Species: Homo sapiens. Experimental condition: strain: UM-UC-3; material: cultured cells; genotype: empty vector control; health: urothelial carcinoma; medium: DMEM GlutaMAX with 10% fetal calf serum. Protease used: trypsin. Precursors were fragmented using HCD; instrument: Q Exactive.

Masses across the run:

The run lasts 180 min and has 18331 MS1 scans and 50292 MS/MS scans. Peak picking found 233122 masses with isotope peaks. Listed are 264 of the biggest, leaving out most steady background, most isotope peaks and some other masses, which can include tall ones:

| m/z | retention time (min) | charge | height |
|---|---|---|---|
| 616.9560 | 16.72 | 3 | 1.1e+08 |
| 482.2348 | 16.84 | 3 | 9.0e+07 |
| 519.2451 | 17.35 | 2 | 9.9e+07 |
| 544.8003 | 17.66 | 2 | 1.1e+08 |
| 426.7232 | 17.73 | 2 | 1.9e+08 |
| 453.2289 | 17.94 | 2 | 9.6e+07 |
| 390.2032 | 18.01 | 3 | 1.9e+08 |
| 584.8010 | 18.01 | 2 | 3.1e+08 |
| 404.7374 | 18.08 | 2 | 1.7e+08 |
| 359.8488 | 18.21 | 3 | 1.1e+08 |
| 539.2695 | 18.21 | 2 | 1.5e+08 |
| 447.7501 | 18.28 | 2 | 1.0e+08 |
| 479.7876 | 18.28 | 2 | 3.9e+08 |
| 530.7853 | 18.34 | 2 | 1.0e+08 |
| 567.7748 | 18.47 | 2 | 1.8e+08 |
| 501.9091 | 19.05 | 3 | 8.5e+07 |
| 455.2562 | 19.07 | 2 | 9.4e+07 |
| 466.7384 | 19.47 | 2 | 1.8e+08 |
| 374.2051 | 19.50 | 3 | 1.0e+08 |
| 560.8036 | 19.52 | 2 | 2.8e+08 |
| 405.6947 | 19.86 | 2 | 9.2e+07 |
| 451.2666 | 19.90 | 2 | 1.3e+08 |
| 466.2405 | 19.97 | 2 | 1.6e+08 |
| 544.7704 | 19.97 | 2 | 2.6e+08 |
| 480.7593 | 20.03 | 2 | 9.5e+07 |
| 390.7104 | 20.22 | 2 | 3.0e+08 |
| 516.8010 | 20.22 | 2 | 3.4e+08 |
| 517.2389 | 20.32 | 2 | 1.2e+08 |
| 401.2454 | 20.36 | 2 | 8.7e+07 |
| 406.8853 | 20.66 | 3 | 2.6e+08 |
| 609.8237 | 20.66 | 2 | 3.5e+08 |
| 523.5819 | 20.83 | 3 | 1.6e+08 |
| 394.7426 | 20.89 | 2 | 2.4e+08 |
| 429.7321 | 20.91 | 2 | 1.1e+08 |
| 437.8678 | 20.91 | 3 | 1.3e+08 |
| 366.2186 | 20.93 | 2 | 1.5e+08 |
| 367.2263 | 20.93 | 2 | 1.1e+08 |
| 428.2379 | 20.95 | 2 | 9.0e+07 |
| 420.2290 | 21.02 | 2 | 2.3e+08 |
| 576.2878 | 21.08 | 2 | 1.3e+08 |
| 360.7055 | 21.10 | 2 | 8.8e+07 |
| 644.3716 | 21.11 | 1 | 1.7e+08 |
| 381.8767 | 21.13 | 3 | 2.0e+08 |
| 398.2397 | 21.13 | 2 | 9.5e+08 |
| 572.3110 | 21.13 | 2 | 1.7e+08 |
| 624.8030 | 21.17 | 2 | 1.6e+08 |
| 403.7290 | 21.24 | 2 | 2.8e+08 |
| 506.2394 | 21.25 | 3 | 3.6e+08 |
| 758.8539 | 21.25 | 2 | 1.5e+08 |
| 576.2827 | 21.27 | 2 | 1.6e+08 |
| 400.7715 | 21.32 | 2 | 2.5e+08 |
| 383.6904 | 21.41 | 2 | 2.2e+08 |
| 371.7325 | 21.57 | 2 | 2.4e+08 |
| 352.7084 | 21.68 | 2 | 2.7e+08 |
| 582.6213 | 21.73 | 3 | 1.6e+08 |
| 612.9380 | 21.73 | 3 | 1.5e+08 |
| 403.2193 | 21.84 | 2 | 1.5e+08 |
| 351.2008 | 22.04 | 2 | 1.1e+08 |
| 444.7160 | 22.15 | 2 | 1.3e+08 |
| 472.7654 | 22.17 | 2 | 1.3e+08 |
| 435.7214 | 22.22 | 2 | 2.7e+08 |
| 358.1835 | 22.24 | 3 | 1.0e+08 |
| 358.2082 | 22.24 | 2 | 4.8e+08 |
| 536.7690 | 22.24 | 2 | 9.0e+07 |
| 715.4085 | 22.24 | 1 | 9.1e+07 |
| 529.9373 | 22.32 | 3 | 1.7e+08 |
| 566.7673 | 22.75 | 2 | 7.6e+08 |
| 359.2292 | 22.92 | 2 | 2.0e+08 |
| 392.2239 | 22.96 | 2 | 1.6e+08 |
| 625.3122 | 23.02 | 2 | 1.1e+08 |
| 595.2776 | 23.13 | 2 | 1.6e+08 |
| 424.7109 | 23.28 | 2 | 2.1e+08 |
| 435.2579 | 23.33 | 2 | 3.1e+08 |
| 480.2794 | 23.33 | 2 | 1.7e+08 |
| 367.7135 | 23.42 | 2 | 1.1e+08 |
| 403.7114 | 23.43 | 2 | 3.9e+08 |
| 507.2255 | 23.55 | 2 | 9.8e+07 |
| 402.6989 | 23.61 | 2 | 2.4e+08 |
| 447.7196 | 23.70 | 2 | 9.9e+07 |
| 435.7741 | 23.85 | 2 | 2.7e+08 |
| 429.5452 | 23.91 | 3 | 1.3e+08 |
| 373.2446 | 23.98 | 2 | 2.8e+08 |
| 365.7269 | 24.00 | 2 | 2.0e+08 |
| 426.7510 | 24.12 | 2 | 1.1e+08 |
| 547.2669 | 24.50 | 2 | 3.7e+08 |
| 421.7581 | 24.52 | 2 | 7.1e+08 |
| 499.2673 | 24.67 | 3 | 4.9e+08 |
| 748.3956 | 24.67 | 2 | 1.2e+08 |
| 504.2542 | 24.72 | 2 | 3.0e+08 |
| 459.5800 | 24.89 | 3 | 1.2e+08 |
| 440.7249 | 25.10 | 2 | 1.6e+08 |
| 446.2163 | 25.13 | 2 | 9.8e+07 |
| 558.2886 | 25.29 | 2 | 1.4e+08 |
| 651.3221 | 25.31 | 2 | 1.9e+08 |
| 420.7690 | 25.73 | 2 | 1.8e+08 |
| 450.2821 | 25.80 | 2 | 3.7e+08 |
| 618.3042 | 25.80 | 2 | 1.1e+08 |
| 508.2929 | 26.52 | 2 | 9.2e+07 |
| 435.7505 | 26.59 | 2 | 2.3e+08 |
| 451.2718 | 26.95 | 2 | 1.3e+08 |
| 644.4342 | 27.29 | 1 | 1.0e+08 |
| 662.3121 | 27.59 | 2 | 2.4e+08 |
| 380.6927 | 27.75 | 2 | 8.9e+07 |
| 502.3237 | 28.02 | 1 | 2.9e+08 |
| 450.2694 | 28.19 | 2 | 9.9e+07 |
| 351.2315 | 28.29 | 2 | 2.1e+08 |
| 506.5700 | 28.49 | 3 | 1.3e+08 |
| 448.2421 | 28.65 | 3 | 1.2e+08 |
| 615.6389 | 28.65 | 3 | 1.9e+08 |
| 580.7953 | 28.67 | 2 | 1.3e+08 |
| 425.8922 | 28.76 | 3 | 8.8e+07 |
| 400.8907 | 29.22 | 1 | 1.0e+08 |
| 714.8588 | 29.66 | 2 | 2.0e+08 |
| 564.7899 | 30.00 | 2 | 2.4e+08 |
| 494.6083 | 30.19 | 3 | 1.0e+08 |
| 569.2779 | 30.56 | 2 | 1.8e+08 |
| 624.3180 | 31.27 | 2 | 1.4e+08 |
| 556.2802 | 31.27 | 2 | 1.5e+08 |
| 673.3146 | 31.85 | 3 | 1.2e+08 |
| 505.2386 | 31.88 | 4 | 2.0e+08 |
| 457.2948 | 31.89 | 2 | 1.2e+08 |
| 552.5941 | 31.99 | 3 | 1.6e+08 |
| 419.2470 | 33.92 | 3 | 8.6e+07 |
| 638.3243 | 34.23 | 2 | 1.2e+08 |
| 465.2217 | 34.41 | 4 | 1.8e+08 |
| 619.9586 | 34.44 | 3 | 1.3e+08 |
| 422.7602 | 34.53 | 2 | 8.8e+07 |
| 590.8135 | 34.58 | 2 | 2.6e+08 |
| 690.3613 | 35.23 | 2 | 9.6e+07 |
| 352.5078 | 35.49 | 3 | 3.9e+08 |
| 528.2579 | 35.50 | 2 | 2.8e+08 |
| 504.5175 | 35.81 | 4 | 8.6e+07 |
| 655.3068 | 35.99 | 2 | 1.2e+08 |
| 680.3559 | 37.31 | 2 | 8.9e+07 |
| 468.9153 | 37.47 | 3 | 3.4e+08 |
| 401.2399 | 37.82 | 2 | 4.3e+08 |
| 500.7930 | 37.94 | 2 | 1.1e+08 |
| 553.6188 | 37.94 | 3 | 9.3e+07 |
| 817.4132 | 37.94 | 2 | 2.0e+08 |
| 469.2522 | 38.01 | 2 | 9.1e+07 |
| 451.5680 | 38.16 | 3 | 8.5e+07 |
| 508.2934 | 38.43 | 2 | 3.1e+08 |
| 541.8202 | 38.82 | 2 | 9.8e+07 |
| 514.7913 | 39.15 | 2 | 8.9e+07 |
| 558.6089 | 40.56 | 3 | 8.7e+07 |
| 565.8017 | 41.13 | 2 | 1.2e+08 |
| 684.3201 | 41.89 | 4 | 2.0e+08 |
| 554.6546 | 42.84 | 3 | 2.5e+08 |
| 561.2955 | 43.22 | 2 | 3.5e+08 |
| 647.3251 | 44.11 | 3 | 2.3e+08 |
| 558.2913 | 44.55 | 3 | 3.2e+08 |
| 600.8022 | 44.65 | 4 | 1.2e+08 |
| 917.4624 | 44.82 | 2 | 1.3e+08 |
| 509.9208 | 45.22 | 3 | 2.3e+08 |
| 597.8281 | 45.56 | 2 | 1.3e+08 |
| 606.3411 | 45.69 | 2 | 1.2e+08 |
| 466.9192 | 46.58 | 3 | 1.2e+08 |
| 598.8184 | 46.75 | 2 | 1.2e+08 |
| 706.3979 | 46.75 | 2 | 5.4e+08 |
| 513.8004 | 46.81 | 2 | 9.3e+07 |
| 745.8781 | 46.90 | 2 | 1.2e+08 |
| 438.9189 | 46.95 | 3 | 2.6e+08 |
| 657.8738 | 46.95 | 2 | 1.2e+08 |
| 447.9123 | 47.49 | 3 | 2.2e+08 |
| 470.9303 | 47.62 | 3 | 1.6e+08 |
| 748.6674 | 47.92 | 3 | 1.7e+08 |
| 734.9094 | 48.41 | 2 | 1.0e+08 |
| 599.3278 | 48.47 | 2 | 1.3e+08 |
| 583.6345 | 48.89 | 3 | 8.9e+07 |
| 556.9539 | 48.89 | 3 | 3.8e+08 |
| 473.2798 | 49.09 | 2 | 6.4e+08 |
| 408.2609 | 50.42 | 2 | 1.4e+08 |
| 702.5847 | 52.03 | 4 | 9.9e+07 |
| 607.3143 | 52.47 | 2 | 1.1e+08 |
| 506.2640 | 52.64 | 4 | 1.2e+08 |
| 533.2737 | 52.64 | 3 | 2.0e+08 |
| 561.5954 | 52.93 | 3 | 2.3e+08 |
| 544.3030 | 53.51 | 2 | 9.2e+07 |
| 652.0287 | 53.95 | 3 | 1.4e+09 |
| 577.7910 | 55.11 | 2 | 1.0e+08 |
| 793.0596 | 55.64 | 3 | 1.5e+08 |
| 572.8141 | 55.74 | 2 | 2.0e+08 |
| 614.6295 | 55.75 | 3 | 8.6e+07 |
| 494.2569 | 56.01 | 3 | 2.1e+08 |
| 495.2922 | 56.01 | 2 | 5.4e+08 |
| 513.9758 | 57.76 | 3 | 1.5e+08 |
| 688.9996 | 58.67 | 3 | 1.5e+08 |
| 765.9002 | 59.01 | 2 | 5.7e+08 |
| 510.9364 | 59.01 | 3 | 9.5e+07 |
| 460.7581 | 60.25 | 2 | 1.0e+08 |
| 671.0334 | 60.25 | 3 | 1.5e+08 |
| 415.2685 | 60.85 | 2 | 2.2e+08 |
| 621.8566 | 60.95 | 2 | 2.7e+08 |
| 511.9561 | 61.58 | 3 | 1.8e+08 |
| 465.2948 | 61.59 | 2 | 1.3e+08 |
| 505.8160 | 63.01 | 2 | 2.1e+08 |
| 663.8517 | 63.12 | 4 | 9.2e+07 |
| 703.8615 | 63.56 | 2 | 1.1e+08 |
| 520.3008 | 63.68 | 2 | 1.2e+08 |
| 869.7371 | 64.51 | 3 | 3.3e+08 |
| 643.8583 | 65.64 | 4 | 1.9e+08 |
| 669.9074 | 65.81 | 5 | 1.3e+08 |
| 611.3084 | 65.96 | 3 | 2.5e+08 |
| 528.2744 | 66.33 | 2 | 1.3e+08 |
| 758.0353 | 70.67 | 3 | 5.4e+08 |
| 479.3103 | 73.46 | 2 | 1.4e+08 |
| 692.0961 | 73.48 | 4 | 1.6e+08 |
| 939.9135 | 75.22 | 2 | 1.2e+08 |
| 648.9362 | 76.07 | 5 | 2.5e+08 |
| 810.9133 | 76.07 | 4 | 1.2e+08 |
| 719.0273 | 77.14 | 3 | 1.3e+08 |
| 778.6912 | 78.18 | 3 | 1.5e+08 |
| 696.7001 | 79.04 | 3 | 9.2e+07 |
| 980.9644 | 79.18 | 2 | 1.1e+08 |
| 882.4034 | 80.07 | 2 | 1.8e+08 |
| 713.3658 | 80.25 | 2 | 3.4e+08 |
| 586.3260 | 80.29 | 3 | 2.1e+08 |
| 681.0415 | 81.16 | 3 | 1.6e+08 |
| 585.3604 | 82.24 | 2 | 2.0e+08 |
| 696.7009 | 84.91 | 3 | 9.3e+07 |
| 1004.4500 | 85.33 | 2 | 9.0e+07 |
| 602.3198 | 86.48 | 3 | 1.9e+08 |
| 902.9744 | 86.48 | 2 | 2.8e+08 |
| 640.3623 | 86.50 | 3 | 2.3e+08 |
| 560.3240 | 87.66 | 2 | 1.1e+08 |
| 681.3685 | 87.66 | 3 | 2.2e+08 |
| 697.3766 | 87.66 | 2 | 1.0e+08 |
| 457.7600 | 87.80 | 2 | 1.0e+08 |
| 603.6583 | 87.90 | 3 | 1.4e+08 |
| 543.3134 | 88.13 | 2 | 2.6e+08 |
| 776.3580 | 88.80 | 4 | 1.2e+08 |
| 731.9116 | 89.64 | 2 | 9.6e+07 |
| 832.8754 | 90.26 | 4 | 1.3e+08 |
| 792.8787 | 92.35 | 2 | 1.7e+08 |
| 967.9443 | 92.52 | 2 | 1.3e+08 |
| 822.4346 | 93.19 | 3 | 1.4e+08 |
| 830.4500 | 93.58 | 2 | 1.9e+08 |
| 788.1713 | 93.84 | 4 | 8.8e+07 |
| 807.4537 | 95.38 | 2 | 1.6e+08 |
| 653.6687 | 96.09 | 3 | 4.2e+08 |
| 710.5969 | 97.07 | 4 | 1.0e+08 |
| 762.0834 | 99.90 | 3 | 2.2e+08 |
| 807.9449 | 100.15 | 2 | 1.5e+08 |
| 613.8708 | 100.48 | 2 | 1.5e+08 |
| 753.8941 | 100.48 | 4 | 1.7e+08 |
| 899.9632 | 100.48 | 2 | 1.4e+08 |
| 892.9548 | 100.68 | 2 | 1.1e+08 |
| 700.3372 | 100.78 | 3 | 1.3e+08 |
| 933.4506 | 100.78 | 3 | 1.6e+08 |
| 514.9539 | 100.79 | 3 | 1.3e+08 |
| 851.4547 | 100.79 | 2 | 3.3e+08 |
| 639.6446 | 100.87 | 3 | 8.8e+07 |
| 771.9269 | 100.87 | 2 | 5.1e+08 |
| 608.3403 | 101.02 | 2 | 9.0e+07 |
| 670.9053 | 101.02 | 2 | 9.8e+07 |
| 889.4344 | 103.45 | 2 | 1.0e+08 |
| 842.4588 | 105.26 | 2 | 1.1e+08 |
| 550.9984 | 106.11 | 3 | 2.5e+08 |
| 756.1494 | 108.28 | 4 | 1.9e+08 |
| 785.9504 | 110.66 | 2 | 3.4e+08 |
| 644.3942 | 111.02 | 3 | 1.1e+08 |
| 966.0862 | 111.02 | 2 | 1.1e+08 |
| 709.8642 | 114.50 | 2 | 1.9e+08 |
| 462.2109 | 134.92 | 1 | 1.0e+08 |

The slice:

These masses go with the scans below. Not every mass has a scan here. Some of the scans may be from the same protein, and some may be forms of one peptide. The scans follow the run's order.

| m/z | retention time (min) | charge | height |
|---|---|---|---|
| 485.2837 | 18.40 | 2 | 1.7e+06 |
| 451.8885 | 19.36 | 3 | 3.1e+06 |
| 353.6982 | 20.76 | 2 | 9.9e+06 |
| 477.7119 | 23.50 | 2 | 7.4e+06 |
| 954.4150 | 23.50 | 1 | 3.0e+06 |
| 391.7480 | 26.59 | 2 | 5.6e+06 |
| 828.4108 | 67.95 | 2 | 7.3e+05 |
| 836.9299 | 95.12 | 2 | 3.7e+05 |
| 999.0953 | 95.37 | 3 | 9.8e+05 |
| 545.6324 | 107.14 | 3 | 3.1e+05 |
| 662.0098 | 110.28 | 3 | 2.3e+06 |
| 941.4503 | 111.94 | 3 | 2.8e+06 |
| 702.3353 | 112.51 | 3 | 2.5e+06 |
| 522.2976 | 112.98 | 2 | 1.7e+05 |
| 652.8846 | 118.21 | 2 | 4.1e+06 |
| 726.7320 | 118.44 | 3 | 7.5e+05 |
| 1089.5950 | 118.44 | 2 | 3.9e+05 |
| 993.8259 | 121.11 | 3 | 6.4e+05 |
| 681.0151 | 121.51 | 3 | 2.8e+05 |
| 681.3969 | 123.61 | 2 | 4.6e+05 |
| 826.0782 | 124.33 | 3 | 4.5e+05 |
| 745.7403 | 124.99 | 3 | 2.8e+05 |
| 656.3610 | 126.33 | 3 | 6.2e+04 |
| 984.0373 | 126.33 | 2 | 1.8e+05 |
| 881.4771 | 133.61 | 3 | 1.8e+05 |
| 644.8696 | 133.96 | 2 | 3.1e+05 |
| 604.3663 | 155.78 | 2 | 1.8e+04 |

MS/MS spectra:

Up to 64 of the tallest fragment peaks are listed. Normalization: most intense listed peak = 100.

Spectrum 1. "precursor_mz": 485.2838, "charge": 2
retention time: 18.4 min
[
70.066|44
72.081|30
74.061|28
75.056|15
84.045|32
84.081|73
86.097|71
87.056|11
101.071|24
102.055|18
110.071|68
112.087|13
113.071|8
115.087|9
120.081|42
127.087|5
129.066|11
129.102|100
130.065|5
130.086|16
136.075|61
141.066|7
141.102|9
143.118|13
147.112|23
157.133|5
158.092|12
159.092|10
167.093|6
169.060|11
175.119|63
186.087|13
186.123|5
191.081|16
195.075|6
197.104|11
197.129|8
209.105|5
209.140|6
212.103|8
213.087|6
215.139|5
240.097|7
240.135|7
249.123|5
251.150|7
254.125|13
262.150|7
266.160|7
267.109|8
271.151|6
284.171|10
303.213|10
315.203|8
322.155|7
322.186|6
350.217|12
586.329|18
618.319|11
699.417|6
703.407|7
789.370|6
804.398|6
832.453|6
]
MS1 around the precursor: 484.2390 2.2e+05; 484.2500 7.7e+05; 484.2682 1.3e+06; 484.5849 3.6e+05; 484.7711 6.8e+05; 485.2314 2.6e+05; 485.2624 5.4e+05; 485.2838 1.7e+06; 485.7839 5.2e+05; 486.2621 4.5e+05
Peak identities: 175.119 = y1, 586.329 = y5, 699.417 = y6, 271.151 = b2, 158.092 = y1-NH3, 254.125 = b2-NH3, 87.056 = a1, 70.066 = immonium P, 72.081 = immonium V, 74.061 = immonium T, 86.097 = immonium L/I, 112.087 = immonium R-NH3
Proposed sequence: [Carbamidomethyl]-GRIPVNTR
Reliability: outside chance

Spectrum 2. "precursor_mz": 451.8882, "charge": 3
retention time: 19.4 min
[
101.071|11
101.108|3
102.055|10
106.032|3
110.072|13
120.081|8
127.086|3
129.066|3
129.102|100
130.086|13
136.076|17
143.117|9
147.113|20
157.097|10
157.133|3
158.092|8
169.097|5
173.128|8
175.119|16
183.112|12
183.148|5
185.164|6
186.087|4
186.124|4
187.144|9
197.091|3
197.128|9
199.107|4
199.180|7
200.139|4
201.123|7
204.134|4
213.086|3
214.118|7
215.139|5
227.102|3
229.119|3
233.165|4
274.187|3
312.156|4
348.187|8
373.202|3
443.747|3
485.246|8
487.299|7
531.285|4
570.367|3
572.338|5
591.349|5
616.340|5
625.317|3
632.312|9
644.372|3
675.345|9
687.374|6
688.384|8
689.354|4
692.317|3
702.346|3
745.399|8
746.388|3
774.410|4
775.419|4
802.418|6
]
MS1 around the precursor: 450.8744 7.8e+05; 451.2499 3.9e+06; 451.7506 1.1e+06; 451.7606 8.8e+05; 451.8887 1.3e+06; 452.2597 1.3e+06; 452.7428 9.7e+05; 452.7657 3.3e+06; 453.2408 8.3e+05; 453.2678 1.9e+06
Peak identities: 175.119 = y1, 531.285 = y4, 644.372 = y5, 158.092 = y1-NH3, 101.108 = a1, 102.055 = immonium E, 136.076 = immonium Y
Proposed sequence: KYEC[Carbamidomethyl]ELENLR
Reliability: probable

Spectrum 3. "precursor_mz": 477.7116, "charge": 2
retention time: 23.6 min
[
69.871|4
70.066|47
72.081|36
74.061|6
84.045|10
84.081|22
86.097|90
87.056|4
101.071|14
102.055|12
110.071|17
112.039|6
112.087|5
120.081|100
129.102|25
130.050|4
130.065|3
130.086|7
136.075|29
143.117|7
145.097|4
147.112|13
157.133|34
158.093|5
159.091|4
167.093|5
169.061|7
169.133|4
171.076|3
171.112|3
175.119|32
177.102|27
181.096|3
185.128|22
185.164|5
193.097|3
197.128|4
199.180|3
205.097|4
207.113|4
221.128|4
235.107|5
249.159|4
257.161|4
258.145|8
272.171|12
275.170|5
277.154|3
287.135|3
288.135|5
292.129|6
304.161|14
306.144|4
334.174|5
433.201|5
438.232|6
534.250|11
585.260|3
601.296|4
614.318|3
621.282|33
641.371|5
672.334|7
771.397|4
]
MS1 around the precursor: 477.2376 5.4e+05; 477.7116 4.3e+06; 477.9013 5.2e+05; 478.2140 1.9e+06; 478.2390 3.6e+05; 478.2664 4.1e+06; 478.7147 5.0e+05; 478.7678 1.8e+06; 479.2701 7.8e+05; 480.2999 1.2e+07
Peak identities: 175.119 = y1, 304.161 = y2, 433.201 = y3, 534.250 = y4, 621.282 = y5, 130.050 = b1, 158.093 = y1-NH3, 287.135 = y2-NH3, 169.061 = b2-H2O, 102.055 = a1, 306.144 = a3, 292.129 = internal-GFS, 74.061 = immonium T, 84.045 = immonium E-H2O, 112.087 = immonium R-NH3, 120.081 = immonium F
Proposed sequence: [Acetyl]-SGFSTEER
Reliability: secure

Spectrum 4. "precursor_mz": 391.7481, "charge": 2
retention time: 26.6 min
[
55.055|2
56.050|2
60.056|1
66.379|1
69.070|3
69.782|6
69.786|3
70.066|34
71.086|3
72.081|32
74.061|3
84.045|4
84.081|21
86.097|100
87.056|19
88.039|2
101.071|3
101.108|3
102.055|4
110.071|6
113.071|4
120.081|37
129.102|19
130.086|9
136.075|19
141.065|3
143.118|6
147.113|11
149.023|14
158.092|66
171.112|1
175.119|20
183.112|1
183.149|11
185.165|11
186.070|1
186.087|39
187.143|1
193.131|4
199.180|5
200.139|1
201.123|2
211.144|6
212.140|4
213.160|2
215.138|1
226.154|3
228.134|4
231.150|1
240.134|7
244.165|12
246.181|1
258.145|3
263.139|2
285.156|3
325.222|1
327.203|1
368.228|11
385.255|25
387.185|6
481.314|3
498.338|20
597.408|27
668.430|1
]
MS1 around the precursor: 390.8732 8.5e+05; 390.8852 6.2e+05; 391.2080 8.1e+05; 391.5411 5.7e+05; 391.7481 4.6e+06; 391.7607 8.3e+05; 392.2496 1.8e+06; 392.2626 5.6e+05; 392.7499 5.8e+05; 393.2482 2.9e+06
Peak identities: 175.119 = y1, 385.255 = y3, 498.338 = y4, 597.408 = y5, 186.087 = b3, 285.156 = b4, 368.228 = y3-NH3, 481.314 = y4-NH3, 101.071 = a2, 158.092 = a3, 183.149 = internal-LP-CO, 185.165 = internal-VL-CO, 211.144 = internal-LP, 213.160 = internal-VL, 327.203 = internal-GGVL, 70.066 = immonium P, 72.081 = immonium V, 86.097 = immonium L/I
Proposed sequence: AGGVLPLR
Reliability: secure

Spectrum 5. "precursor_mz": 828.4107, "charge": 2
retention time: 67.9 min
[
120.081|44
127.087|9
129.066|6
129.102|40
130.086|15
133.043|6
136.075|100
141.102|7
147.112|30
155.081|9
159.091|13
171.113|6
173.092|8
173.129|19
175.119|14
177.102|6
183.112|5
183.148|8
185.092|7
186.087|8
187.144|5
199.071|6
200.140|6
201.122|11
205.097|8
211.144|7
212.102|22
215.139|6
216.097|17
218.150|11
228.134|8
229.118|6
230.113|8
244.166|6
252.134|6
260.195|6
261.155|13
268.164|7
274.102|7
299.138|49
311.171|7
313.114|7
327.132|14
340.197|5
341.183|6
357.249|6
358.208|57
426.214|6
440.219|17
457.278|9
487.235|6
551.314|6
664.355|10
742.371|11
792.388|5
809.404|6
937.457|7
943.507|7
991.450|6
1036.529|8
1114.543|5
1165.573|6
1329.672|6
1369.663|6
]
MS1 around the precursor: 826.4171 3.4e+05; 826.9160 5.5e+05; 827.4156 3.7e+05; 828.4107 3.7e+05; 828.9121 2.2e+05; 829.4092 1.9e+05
Peak identities: 147.112 = y1, 261.155 = y2, 358.208 = y3, 457.278 = y4, 943.507 = y8, 1329.672 = y12, 327.132 = b2, 129.102 = y1-H2O, 130.086 = y1-NH3, 340.197 = y3-H2O, 341.183 = y3-NH3, 299.138 = a2, 274.102 = internal-SAD, 311.171 = internal-VPN, 487.235 = internal-NLC[Carbamidomethyl]V, 133.043 = immonium C(cam), 136.075 = immonium Y
Proposed sequence: YYSADINLC[Carbamidomethyl]VVPNK
Reliability: probable

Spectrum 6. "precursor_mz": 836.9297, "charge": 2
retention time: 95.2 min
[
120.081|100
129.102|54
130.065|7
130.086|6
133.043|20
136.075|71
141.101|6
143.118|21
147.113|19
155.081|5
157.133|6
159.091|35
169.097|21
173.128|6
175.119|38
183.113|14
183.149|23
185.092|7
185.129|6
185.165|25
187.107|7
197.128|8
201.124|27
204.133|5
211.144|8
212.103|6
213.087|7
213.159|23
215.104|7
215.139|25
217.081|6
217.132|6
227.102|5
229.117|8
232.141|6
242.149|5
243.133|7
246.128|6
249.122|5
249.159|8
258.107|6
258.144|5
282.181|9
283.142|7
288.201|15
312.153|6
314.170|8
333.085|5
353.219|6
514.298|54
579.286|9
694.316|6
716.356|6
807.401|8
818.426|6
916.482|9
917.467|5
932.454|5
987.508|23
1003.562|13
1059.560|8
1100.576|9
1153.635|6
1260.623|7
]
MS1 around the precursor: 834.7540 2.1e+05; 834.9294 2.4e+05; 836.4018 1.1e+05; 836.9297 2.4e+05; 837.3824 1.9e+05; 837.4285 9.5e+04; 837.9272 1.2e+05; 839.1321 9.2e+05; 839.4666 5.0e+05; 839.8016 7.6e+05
Peak identities: 175.119 = y1, 288.201 = y2, 514.298 = y4, 716.356 = y6, 987.508 = y9, 1260.623 = y11, 215.104 = b2, 314.170 = b3, 187.107 = a2, 133.043 = immonium C(cam)
Proposed sequence: VDVVC[Carbamidomethyl]LASLSDPELR
Reliability: secure

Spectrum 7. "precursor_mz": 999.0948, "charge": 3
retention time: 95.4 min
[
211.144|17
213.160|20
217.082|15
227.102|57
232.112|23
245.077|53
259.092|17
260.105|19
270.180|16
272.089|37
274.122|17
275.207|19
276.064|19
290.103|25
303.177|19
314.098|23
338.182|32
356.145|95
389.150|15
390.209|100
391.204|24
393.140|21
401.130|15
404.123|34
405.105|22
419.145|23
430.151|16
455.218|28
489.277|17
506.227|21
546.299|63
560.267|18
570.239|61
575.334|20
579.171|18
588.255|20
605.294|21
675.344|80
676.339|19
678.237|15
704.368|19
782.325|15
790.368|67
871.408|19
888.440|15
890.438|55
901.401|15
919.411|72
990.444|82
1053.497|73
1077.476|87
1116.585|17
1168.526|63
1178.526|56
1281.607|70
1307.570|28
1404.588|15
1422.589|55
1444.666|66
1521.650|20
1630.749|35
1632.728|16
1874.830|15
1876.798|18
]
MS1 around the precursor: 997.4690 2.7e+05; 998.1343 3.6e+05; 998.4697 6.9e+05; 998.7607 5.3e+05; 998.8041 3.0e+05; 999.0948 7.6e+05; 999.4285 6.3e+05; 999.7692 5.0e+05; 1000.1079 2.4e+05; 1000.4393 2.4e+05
Peak identities: 275.207 = y2, 575.334 = y4, 704.368 = y5, 890.438 = y7, 1053.497 = y8, 1168.526 = y9, 1281.607 = y10, 1444.666 = y11, 1630.749 = y12, 1874.830 = y14, 290.103 = b3, 419.145 = b4, 579.171 = b5, 678.237 = b6, 871.408 = y13-H2O 2+, 272.089 = b3-H2O, 401.130 = b4-H2O, 270.180 = internal-VVA, 389.150 = internal-EC[Carbamidomethyl]V, 405.105 = internal-DEC[Carbamidomethyl]
Proposed sequence: SSDEC[Carbamidomethyl]VVALC[Carbamidomethyl]DQ[Deamidated]WYLDYGEENWKK
Reliability: favoured
Alternative assignments: SSDEC[Carbamidomethyl]VVALC[Carbamidomethyl]DQWYLDYGEENWKK picked at isotope +1 (outside chance)
A deamidated peptide is hard to tell from a heavier isotope of the unmodified one.

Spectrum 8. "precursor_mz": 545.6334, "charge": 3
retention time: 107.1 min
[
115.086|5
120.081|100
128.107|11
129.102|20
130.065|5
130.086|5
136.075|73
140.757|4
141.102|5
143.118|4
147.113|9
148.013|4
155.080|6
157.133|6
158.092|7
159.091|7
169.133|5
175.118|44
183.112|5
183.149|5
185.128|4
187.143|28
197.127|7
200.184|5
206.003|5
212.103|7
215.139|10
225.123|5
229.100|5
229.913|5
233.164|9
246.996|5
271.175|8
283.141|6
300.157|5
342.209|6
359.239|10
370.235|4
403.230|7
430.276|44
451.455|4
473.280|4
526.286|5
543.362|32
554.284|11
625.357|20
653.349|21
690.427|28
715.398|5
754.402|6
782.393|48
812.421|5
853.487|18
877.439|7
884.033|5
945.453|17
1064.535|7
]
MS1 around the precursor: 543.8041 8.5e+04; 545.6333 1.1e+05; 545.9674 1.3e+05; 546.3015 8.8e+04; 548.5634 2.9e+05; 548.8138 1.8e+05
Peak identities: 175.118 = y1, 359.239 = y3, 430.276 = y4, 543.362 = y5, 690.427 = y6, 853.487 = y7, 554.284 = b4, 653.349 = b5, 782.393 = b6, 945.453 = b7, 158.092 = y1-NH3, 271.175 = y2-NH3, 342.209 = y3-NH3, 526.286 = a4, 625.357 = a5, 754.402 = a6, 155.080 = internal-PG, 157.133 = internal-IA-CO, 185.128 = internal-IA, 403.230 = internal-FIAA, 120.081 = immonium F, 136.075 = immonium Y, 159.091 = immonium W
Proposed sequence: [Carbamidomethyl]-RPGWVEYFIAALR
Reliability: uncertain

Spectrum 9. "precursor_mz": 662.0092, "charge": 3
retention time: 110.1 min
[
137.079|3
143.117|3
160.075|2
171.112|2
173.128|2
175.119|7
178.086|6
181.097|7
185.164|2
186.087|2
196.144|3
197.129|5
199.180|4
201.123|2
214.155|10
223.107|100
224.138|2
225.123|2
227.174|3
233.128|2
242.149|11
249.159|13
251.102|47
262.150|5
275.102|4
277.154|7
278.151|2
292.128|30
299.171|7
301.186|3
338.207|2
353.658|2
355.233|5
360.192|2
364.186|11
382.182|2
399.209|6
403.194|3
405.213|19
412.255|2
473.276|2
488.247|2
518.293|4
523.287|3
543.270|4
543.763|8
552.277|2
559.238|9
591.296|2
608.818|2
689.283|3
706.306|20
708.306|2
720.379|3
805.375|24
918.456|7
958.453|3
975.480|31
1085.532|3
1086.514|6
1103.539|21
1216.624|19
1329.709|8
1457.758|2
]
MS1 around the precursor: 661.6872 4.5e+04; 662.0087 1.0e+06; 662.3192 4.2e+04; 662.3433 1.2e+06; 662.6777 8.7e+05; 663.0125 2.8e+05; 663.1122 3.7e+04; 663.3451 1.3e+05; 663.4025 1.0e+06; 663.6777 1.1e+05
Peak identities: 175.119 = y1, 262.150 = y2, 399.209 = y3, 559.238 = y4, 706.306 = y5, 353.658 = y5 2+, 805.375 = y6, 403.194 = y6 2+, 918.456 = y7, 975.480 = y8, 488.247 = y8 2+, 1103.539 = y9, 552.277 = y9 2+, 1216.624 = y10, 608.818 = y10 2+, 1329.709 = y11, 1457.758 = y12, 251.102 = b2, 364.186 = b3, 382.182 = y3-NH3, 689.283 = y5-NH3, 958.453 = y8-NH3, 1085.532 = y9-H2O, 1086.514 = y9-NH3, 543.270 = y9-H2O 2+, 543.763 = y9-NH3 2+, 720.379 = y12-H2O 2+, 223.107 = a2, 143.117 = internal-GI-CO, 171.112 = internal-GI, 186.087 = internal-QG, 199.180 = internal-IL-CO, 214.155 = internal-QI-CO, 227.174 = internal-IL, 242.149 = internal-QI, 249.159 = internal-YL-CO, 277.154 = internal-YL, 292.128 = internal-YQ, 299.171 = internal-LQG, 355.233 = internal-QIL, 405.213 = internal-LYQ, 412.255 = internal-ILQG, 518.293 = internal-LYQI
Proposed sequence: SYLYQILQGIVFC[Carbamidomethyl]HSR
Reliability: secure

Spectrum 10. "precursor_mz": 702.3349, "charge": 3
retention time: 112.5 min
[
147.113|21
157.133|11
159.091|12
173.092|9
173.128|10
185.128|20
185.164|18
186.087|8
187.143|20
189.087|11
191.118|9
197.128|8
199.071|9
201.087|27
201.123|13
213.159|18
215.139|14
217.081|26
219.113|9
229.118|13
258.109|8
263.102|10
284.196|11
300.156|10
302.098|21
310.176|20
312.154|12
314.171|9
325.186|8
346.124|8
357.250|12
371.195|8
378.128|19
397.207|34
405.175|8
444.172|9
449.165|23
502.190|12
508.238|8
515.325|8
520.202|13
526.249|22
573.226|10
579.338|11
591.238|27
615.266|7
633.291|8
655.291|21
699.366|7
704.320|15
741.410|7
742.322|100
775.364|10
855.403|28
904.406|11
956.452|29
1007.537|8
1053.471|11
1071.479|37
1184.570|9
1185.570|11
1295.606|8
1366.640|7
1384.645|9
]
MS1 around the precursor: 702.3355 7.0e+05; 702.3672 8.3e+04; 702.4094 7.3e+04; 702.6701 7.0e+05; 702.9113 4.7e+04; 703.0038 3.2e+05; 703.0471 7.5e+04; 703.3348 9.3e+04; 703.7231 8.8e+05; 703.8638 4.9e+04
Peak identities: 633.291 = y6
Proposed sequence: IQAAASTPTNATAASDANTGDR picked at isotope +1
Reliability: outside chance
Alternative assignments: AEGVALTNATGAVESTSQAGDR (outside chance)

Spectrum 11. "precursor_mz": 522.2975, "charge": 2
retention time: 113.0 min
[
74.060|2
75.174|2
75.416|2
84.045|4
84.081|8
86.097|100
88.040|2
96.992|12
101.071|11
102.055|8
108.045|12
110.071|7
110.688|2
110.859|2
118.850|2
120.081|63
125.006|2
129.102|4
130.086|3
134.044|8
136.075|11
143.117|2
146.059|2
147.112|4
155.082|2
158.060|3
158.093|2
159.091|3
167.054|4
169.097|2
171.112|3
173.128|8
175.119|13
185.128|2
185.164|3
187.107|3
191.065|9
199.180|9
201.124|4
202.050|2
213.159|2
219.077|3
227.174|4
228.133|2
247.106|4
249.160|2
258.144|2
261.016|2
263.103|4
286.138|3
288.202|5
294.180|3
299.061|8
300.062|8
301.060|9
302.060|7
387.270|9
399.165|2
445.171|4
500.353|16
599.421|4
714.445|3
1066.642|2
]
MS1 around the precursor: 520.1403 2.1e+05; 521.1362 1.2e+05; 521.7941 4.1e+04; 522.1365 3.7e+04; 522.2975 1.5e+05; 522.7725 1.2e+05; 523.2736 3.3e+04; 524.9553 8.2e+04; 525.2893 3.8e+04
Peak identities: 175.119 = y1, 288.202 = y2, 387.270 = y3, 500.353 = y4, 599.421 = y5, 714.445 = y6, 445.171 = b4, 158.093 = y1-NH3, 84.045 = a1, 155.082 = a2, 185.164 = internal-VL-CO, 213.159 = internal-VL, 263.103 = internal-FD, 86.097 = immonium L/I, 88.040 = immonium D, 101.071 = immonium Q, 120.081 = immonium F
Proposed sequence: [Gln->pyro-Glu]-QAFDVLVLR
Reliability: secure

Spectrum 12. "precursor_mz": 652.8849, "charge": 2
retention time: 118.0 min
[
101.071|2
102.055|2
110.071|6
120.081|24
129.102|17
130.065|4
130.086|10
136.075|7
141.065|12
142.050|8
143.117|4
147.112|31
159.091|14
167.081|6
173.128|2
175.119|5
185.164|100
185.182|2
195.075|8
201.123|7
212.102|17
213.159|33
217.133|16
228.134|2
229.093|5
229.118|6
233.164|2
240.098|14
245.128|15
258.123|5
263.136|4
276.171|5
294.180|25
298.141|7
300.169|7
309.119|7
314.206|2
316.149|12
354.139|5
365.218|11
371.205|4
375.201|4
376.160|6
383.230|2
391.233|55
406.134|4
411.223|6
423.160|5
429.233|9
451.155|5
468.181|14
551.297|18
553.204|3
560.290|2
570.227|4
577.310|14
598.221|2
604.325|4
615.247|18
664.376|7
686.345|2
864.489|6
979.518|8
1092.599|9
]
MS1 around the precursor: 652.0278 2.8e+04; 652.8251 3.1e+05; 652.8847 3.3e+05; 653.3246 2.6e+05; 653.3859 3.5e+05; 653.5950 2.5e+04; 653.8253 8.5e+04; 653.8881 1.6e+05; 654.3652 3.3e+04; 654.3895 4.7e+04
Peak identities: 147.112 = y1, 294.180 = y2, 365.218 = y3, 551.297 = y4, 664.376 = y5, 864.489 = y7, 979.518 = y8, 1092.599 = y9, 213.159 = b2, 129.102 = y1-H2O, 130.086 = y1-NH3, 276.171 = y2-H2O, 185.164 = a2, 173.128 = internal-SI-CO, 201.123 = internal-SI, 229.118 = internal-LD, 258.123 = internal-WA, 298.141 = internal-LDS-H2O, 300.169 = internal-IW, 314.206 = internal-SII, 316.149 = internal-LDS, 371.205 = internal-IWA, 429.233 = internal-LDSI, 120.081 = immonium F, 159.091 = immonium W
Proposed sequence: LVLDSIIWAFK
Reliability: secure

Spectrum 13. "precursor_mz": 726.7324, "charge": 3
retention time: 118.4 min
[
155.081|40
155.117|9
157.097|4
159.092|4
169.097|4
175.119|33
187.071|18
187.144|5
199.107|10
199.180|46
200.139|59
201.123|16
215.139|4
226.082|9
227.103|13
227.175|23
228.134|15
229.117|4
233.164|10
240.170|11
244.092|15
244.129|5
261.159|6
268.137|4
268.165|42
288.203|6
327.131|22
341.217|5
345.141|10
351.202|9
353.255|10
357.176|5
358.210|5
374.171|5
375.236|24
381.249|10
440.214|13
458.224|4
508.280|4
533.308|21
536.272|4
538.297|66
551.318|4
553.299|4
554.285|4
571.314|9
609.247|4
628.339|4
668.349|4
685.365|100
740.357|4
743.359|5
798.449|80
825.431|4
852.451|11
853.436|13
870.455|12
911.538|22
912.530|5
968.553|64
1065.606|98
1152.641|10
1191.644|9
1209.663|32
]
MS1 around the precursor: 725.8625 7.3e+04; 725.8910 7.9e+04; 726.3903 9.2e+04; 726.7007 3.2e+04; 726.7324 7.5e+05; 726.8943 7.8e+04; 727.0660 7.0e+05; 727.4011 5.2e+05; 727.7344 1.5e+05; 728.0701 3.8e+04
Peak identities: 175.119 = y1, 288.203 = y2, 375.236 = y3, 538.297 = y4, 685.365 = y5, 798.449 = y6, 911.538 = y7, 968.553 = y8, 1065.606 = y9, 533.308 = y9 2+, 1152.641 = y10, 1209.663 = y11, 227.175 = b2, 341.217 = b3, 571.314 = b5, 870.455 = b8, 358.210 = y3-NH3, 1191.644 = y11-H2O, 553.299 = b5-H2O, 554.285 = b5-NH3, 852.451 = b8-H2O, 853.436 = b8-NH3, 199.180 = a2, 155.081 = internal-PG, 157.097 = internal-VG, 187.071 = internal-GE, 187.144 = internal-TL-CO, 200.139 = internal-LN-CO, 201.123 = internal-SL, 215.139 = internal-TL, 226.082 = internal-NE-H2O, 228.134 = internal-LN, 229.117 = internal-EV, 233.164 = internal-LF-CO, 244.092 = internal-NE, 244.129 = internal-VGS, 261.159 = internal-LF, 268.165 = internal-PGL, 327.131 = internal-NET-H2O, 345.141 = internal-NET, 357.176 = internal-LNE, 381.249 = internal-PGLL, 458.224 = internal-LNET
Proposed sequence: LLNETLGEVGSPGLLFYSLR
Reliability: secure

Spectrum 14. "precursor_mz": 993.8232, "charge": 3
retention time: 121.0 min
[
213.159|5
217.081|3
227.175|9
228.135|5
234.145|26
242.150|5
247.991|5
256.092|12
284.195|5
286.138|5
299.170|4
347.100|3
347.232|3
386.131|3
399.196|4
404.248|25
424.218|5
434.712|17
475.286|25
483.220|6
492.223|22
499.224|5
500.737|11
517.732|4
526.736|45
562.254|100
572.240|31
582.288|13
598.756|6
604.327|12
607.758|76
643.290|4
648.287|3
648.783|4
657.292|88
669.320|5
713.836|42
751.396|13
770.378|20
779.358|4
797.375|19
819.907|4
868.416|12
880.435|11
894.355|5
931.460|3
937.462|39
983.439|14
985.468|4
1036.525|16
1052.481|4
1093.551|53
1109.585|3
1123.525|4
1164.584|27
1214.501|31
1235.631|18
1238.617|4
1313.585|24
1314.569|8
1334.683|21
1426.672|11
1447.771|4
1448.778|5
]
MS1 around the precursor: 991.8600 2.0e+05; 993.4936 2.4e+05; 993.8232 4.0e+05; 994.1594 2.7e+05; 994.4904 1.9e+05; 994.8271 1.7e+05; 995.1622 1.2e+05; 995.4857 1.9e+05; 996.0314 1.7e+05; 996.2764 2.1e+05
Peak identities: 234.145 = y2, 347.232 = y3, 475.286 = y4, 604.327 = y5, 937.462 = y8, 1052.481 = y9, 779.358 = b14 2+
Proposed sequence: DQMAATEQDKTPLQQKLDEFGEQLSK picked at isotope +1
Reliability: uncertain

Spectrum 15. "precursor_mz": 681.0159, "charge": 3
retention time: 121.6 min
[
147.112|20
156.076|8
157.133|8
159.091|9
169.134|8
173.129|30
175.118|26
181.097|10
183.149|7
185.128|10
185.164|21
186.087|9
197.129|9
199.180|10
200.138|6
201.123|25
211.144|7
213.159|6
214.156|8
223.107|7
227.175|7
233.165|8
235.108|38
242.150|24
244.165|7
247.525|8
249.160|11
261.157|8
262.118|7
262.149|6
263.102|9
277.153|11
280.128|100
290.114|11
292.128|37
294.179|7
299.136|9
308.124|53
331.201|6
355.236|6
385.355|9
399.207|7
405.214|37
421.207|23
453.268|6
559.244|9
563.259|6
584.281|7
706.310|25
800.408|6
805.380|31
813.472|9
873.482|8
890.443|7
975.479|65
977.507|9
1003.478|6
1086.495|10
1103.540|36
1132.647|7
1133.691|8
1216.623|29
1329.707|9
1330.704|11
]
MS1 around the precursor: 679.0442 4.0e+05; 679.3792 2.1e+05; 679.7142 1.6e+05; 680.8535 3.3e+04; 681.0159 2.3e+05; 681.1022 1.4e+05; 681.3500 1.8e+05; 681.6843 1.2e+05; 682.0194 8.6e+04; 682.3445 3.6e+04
Against scan 9, this peptide measures about 57.02 Da heavier. Shared peaks include scan 9's y3, y4, y5, y6, y8, y9, y10 and y11. Shifted by that mass: that scan's b2 to 308.124, b3 to 421.207.
Peak identities: 175.118 = y1, 262.149 = y2, 399.207 = y3, 559.244 = y4, 280.128 = y4 2+, 706.310 = y5, 805.380 = y6, 975.479 = y8, 1103.540 = y9, 1216.623 = y10, 1329.707 = y11, 308.124 = b2, 421.207 = b3, 584.281 = b4, 890.443 = b14 2+, 1086.495 = y9-NH3, 290.114 = b2-H2O, 185.164 = internal-IV-CO, 186.087 = internal-QG, 199.180 = internal-IL-CO, 213.159 = internal-IV, 214.156 = internal-QI-CO, 227.175 = internal-IL, 242.150 = internal-QI, 249.160 = internal-YL-CO, 277.153 = internal-YL, 292.128 = internal-YQ, 355.236 = internal-QIL, 405.214 = internal-LYQ, 1330.704 = y11 isotope
Proposed sequence: [Carbamidomethyl]-SYLYQILQGIVFC[Carbamidomethyl]HSR
Reliability: favoured

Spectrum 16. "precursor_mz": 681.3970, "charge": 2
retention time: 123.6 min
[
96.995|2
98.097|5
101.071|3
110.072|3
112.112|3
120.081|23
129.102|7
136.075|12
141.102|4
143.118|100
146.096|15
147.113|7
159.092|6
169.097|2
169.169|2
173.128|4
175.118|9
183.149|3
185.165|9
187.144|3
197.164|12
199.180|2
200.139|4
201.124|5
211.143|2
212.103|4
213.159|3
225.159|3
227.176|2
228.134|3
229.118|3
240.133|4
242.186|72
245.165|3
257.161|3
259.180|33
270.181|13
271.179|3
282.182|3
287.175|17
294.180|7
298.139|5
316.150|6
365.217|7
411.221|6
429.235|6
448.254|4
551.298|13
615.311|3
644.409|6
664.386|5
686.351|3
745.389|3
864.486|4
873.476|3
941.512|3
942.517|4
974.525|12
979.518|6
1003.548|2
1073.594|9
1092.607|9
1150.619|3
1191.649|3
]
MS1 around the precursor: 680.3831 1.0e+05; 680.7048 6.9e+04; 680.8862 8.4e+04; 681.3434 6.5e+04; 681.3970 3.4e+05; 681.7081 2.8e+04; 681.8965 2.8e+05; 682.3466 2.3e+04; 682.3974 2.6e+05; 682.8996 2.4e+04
Relative to scan 12, this peptide measures about 57.02 Da heavier. The peaks in common include scan 12's y1, y2, y3, y4, y5, y7, y8 and y9. Shifted by that mass: that scan's b2 to 270.181.
Peak identities: 147.113 = y1, 294.180 = y2, 365.217 = y3, 551.298 = y4, 664.386 = y5, 864.486 = y7, 979.518 = y8, 1092.607 = y9, 270.181 = b2, 129.102 = y1-H2O, 143.118 = a1, 242.186 = a2, 173.128 = internal-SI-CO, 185.165 = internal-VL-CO, 199.180 = internal-II-CO, 201.124 = internal-SI, 213.159 = internal-VL, 227.176 = internal-II, 229.118 = internal-LD, 298.139 = internal-LDS-H2O, 316.150 = internal-LDS, 429.235 = internal-LDSI, 120.081 = immonium F, 159.092 = immonium W
Proposed sequence: [Carbamidomethyl]-LVLDSIIWAFK
Reliability: favoured

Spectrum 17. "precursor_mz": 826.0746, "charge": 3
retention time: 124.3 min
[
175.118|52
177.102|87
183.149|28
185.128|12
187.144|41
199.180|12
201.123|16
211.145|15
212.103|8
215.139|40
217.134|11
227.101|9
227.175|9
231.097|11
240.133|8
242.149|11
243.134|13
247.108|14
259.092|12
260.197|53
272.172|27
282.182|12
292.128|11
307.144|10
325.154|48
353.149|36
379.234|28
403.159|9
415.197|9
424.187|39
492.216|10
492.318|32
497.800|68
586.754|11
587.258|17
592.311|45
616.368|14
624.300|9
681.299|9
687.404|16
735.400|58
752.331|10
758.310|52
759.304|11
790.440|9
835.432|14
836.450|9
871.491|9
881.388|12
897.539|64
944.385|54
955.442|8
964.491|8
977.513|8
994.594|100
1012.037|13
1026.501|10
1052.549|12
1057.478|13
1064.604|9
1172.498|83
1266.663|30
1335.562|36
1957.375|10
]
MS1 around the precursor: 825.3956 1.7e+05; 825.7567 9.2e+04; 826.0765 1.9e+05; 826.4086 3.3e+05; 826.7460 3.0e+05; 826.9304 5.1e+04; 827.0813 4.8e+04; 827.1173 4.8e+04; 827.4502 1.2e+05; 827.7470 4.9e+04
Peak identities: 260.197 = y2, 616.368 = y5, 687.404 = y6, 897.539 = y8, 994.594 = y9, 497.800 = y9 2+, 292.128 = b2, 758.310 = b6, 944.385 = b7, 1057.478 = b8, 1172.498 = b9, 586.754 = b9 2+, 1335.562 = b10, 403.159 = b3-H2O, 177.102 = a1, 183.149 = internal-PL-CO, 185.128 = internal-LA, 211.145 = internal-PL, 242.149 = internal-IQ, 282.182 = internal-PLA, 379.234 = internal-PPLA, 415.197 = internal-WLD, 492.318 = internal-PPLAI
Proposed sequence: [Carbamidomethyl]-FSEAEHWLDYFPPLAIQDLK
Reliability: uncertain

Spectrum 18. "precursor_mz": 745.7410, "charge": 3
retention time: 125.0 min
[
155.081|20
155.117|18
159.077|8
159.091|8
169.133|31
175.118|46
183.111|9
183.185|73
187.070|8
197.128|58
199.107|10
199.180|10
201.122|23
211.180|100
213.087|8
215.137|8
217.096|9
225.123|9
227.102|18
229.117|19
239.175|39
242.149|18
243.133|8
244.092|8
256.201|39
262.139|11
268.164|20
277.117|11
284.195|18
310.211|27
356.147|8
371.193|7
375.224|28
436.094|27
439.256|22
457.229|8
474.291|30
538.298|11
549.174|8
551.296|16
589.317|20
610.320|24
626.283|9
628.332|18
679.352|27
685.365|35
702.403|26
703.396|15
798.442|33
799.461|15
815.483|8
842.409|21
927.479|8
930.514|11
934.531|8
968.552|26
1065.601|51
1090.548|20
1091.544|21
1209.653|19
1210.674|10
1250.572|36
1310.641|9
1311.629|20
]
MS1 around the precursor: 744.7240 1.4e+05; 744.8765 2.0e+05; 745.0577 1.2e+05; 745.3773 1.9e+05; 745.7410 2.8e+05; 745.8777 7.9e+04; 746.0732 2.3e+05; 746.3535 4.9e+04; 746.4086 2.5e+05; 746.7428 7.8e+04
Compared with scan 13, this peptide measures about 57.03 Da heavier. Recurring here: that scan's y1, y4, y5, y8, y9 and y11. Moved by the same mass: that scan's b2 to 284.195, b5 to 628.332, b8 to 927.479.
Peak identities: 175.118 = y1, 538.298 = y4, 685.365 = y5, 968.552 = y8, 1065.601 = y9, 1209.653 = y11, 284.195 = b2, 628.332 = b5, 798.442 = b7, 927.479 = b8, 610.320 = b5-H2O, 256.201 = a2, 268.164 = internal-PGL
Proposed sequence: [Carbamidomethyl]-LLNETLGEVGSPGLLFYSLR
Reliability: favoured

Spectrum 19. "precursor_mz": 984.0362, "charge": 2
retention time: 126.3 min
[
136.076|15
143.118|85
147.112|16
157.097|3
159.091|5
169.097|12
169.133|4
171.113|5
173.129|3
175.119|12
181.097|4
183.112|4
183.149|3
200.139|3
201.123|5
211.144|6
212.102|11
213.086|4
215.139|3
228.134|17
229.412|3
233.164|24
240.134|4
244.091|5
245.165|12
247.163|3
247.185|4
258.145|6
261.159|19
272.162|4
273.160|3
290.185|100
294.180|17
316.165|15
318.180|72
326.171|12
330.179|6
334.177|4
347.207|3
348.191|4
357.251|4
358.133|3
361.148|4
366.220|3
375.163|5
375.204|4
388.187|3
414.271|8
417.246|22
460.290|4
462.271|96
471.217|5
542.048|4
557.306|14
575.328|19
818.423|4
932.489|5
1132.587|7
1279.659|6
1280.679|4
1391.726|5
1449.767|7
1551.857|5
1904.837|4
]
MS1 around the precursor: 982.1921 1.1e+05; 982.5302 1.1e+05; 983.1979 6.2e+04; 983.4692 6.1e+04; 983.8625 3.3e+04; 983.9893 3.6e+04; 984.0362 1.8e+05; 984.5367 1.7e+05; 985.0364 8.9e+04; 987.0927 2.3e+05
Peak identities: 147.112 = y1, 294.180 = y2, 462.271 = y4, 932.489 = y8, 1132.587 = y10, 1279.659 = y11, 1449.767 = y13, 171.113 = b1, 318.180 = b2, 417.246 = b3, 575.328 = b5, 347.207 = y3-H2O, 348.191 = y3-NH3, 557.306 = b5-H2O, 143.118 = a1, 290.185 = a2, 169.097 = internal-PA, 173.129 = internal-VT-CO, 183.112 = internal-VT-H2O, 183.149 = internal-IP-CO, 200.139 = internal-LN-CO, 201.123 = internal-VT, 211.144 = internal-IP, 228.134 = internal-LN, 233.164 = internal-LF-CO, 240.134 = internal-VTG-H2O, 244.091 = internal-QD, 258.145 = internal-VTG, 261.159 = internal-LF, 272.162 = internal-TGL, 316.165 = internal-PAF, 326.171 = internal-DIP, 358.133 = internal-NQD, 471.217 = internal-LNQD
Proposed sequence: [Carbamidomethyl]-LFVTGLFSLNQDIPAFK
Reliability: probable

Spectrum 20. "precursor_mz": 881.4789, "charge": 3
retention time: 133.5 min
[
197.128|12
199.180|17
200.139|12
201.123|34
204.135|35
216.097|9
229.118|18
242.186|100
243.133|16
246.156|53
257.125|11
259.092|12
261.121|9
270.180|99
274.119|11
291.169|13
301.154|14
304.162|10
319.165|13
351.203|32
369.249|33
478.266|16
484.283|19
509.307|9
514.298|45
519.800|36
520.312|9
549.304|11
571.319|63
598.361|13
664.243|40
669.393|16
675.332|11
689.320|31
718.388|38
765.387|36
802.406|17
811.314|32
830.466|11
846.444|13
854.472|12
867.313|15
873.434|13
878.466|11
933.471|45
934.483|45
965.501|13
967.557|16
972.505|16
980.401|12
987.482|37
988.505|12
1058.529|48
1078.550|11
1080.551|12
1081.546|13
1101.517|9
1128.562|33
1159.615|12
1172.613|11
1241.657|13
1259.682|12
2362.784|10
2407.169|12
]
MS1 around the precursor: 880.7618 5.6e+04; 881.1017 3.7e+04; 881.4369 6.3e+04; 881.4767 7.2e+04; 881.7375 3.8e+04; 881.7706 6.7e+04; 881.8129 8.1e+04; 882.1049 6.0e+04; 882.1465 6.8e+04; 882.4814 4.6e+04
Peak identities: 204.135 = y2, 351.203 = y3, 765.387 = y8, 878.466 = y9, 965.501 = y10, 1128.562 = y11, 1241.657 = y12, 270.180 = b2, 369.249 = b3, 598.361 = b6, 669.393 = b7, 854.472 = b9, 967.557 = b10, 1078.550 = y22-NH3 2+, 509.307 = b5-H2O, 242.186 = a2, 257.125 = internal-AGQ
Proposed sequence: [Carbamidomethyl]-VLVTGAAGQIAYSLLYSIGNGSVFGK
Reliability: favoured

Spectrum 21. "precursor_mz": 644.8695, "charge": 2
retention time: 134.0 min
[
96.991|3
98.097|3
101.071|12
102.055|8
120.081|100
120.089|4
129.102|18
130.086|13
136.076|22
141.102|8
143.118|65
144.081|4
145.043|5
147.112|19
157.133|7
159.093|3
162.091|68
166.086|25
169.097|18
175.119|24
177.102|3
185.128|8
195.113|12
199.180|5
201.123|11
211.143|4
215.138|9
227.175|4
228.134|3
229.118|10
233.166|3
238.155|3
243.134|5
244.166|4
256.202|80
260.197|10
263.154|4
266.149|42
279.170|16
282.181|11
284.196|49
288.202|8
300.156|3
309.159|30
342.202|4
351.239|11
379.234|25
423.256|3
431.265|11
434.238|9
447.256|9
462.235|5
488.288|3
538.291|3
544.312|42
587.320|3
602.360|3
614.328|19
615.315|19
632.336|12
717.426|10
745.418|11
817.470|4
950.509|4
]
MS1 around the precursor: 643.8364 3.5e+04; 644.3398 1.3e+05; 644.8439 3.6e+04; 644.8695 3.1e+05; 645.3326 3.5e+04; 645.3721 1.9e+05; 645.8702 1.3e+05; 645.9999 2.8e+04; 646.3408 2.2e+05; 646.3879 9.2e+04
Peak identities: 166.086 = y1, 279.170 = y2, 447.256 = y4, 544.312 = y5, 284.196 = b2, 431.265 = b3, 488.288 = b4, 632.336 = b6, 745.418 = b7, 614.328 = b6-H2O, 143.118 = a1, 256.202 = a2, 717.426 = a7, 141.102 = internal-PA-CO, 157.133 = internal-AL-CO, 169.097 = internal-PA, 185.128 = internal-AL, 195.113 = internal-PP, 211.143 = internal-LP, 266.149 = internal-PPA, 282.181 = internal-PAL, 379.234 = internal-LPPA, 120.081 = immonium F
Proposed sequence: [Carbamidomethyl]-LLFGSGLPPALF
Reliability: favoured

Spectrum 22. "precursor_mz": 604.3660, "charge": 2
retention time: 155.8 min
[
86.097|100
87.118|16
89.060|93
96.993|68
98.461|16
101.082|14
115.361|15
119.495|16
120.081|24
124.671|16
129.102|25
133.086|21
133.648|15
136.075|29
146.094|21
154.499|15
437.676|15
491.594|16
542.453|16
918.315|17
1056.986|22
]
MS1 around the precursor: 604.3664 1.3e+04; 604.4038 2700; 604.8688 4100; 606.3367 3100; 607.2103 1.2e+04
Peak identities: 86.097 = immonium L/I
Proposed sequence: KKWNHLKPR picked at isotope +1
Reliability: uncertain

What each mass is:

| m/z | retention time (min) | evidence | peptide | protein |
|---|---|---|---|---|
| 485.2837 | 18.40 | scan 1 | [Carbamidomethyl]-GRIPVNTR (only a guess) | DLD, if the peptide is right |
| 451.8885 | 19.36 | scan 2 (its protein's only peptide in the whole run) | KYEC[Carbamidomethyl]ELENLR | GCC2 (rests on one peptide) |
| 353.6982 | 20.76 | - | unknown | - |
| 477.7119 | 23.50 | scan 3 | [Acetyl]-SGFSTEER | PPA1 |
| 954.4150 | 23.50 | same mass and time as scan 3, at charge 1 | [Acetyl]-SGFSTEER | PPA1 |
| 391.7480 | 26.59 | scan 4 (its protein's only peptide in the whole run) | AGGVLPLR | TM2D3 (rests on one peptide) |
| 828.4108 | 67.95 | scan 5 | YYSADINLC[Carbamidomethyl]VVPNK | AAGAB |
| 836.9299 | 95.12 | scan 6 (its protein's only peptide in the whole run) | VDVVC[Carbamidomethyl]LASLSDPELR | INTS2 (rests on one peptide) |
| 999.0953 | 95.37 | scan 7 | SSDEC[Carbamidomethyl]VVALC[Carbamidomethyl]DQ[Deamidated]WYLDYGEENWKK (uncertain) | LARS1 |
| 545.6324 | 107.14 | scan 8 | [Carbamidomethyl]-RPGWVEYFIAALR (uncertain) | MAVS, if the peptide is right |
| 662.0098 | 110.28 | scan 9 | SYLYQILQGIVFC[Carbamidomethyl]HSR | CDK1 |
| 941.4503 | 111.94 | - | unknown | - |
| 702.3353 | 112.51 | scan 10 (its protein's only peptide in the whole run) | IQAAASTPTNATAASDANTGDR picked at isotope +1 (only a guess) | GSK3B, if the peptide is right (rests on one peptide) |
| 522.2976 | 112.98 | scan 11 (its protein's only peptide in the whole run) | [Gln->pyro-Glu]-QAFDVLVLR | DIS3L2 (rests on one peptide) |
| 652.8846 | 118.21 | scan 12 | LVLDSIIWAFK | XPO1 |
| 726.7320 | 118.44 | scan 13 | LLNETLGEVGSPGLLFYSLR | IPO4 |
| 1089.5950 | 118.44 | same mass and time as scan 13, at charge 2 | LLNETLGEVGSPGLLFYSLR | IPO4 |
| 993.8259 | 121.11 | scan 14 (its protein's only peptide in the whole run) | DQMAATEQDKTPLQQKLDEFGEQLSK picked at isotope +1 (uncertain) | ATP2A1, if the peptide is right (rests on one peptide) |
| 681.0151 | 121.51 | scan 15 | [Carbamidomethyl]-SYLYQILQGIVFC[Carbamidomethyl]HSR (uncertain) | CDK1, if the peptide is right |
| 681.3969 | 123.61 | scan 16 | [Carbamidomethyl]-LVLDSIIWAFK (uncertain) | XPO1, if the peptide is right |
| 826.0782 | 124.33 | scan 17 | [Carbamidomethyl]-FSEAEHWLDYFPPLAIQDLK (uncertain) | LARS1, if the peptide is right |
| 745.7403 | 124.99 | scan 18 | [Carbamidomethyl]-LLNETLGEVGSPGLLFYSLR (uncertain) | IPO4, if the peptide is right |
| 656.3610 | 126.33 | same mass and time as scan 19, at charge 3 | [Carbamidomethyl]-LFVTGLFSLNQDIPAFK | XPO1 |
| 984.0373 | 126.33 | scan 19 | [Carbamidomethyl]-LFVTGLFSLNQDIPAFK | XPO1 |
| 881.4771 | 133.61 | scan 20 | [Carbamidomethyl]-VLVTGAAGQIAYSLLYSIGNGSVFGK (uncertain) | MDH1, if the peptide is right |
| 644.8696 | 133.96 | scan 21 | [Carbamidomethyl]-LLFGSGLPPALF (uncertain) | PSMG2, if the peptide is right |
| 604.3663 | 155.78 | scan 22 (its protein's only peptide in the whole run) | KKWNHLKPR picked at isotope +1 (uncertain) | MAPDA, if the peptide is right (rests on one peptide) |

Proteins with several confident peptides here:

- Scans 12 and 19: 2 peptides of Exportin-1 (XPO1, O14980). These scans cover residues 873-883 and 996-1012 of its 1071 residues. Scan 16 may belong here too.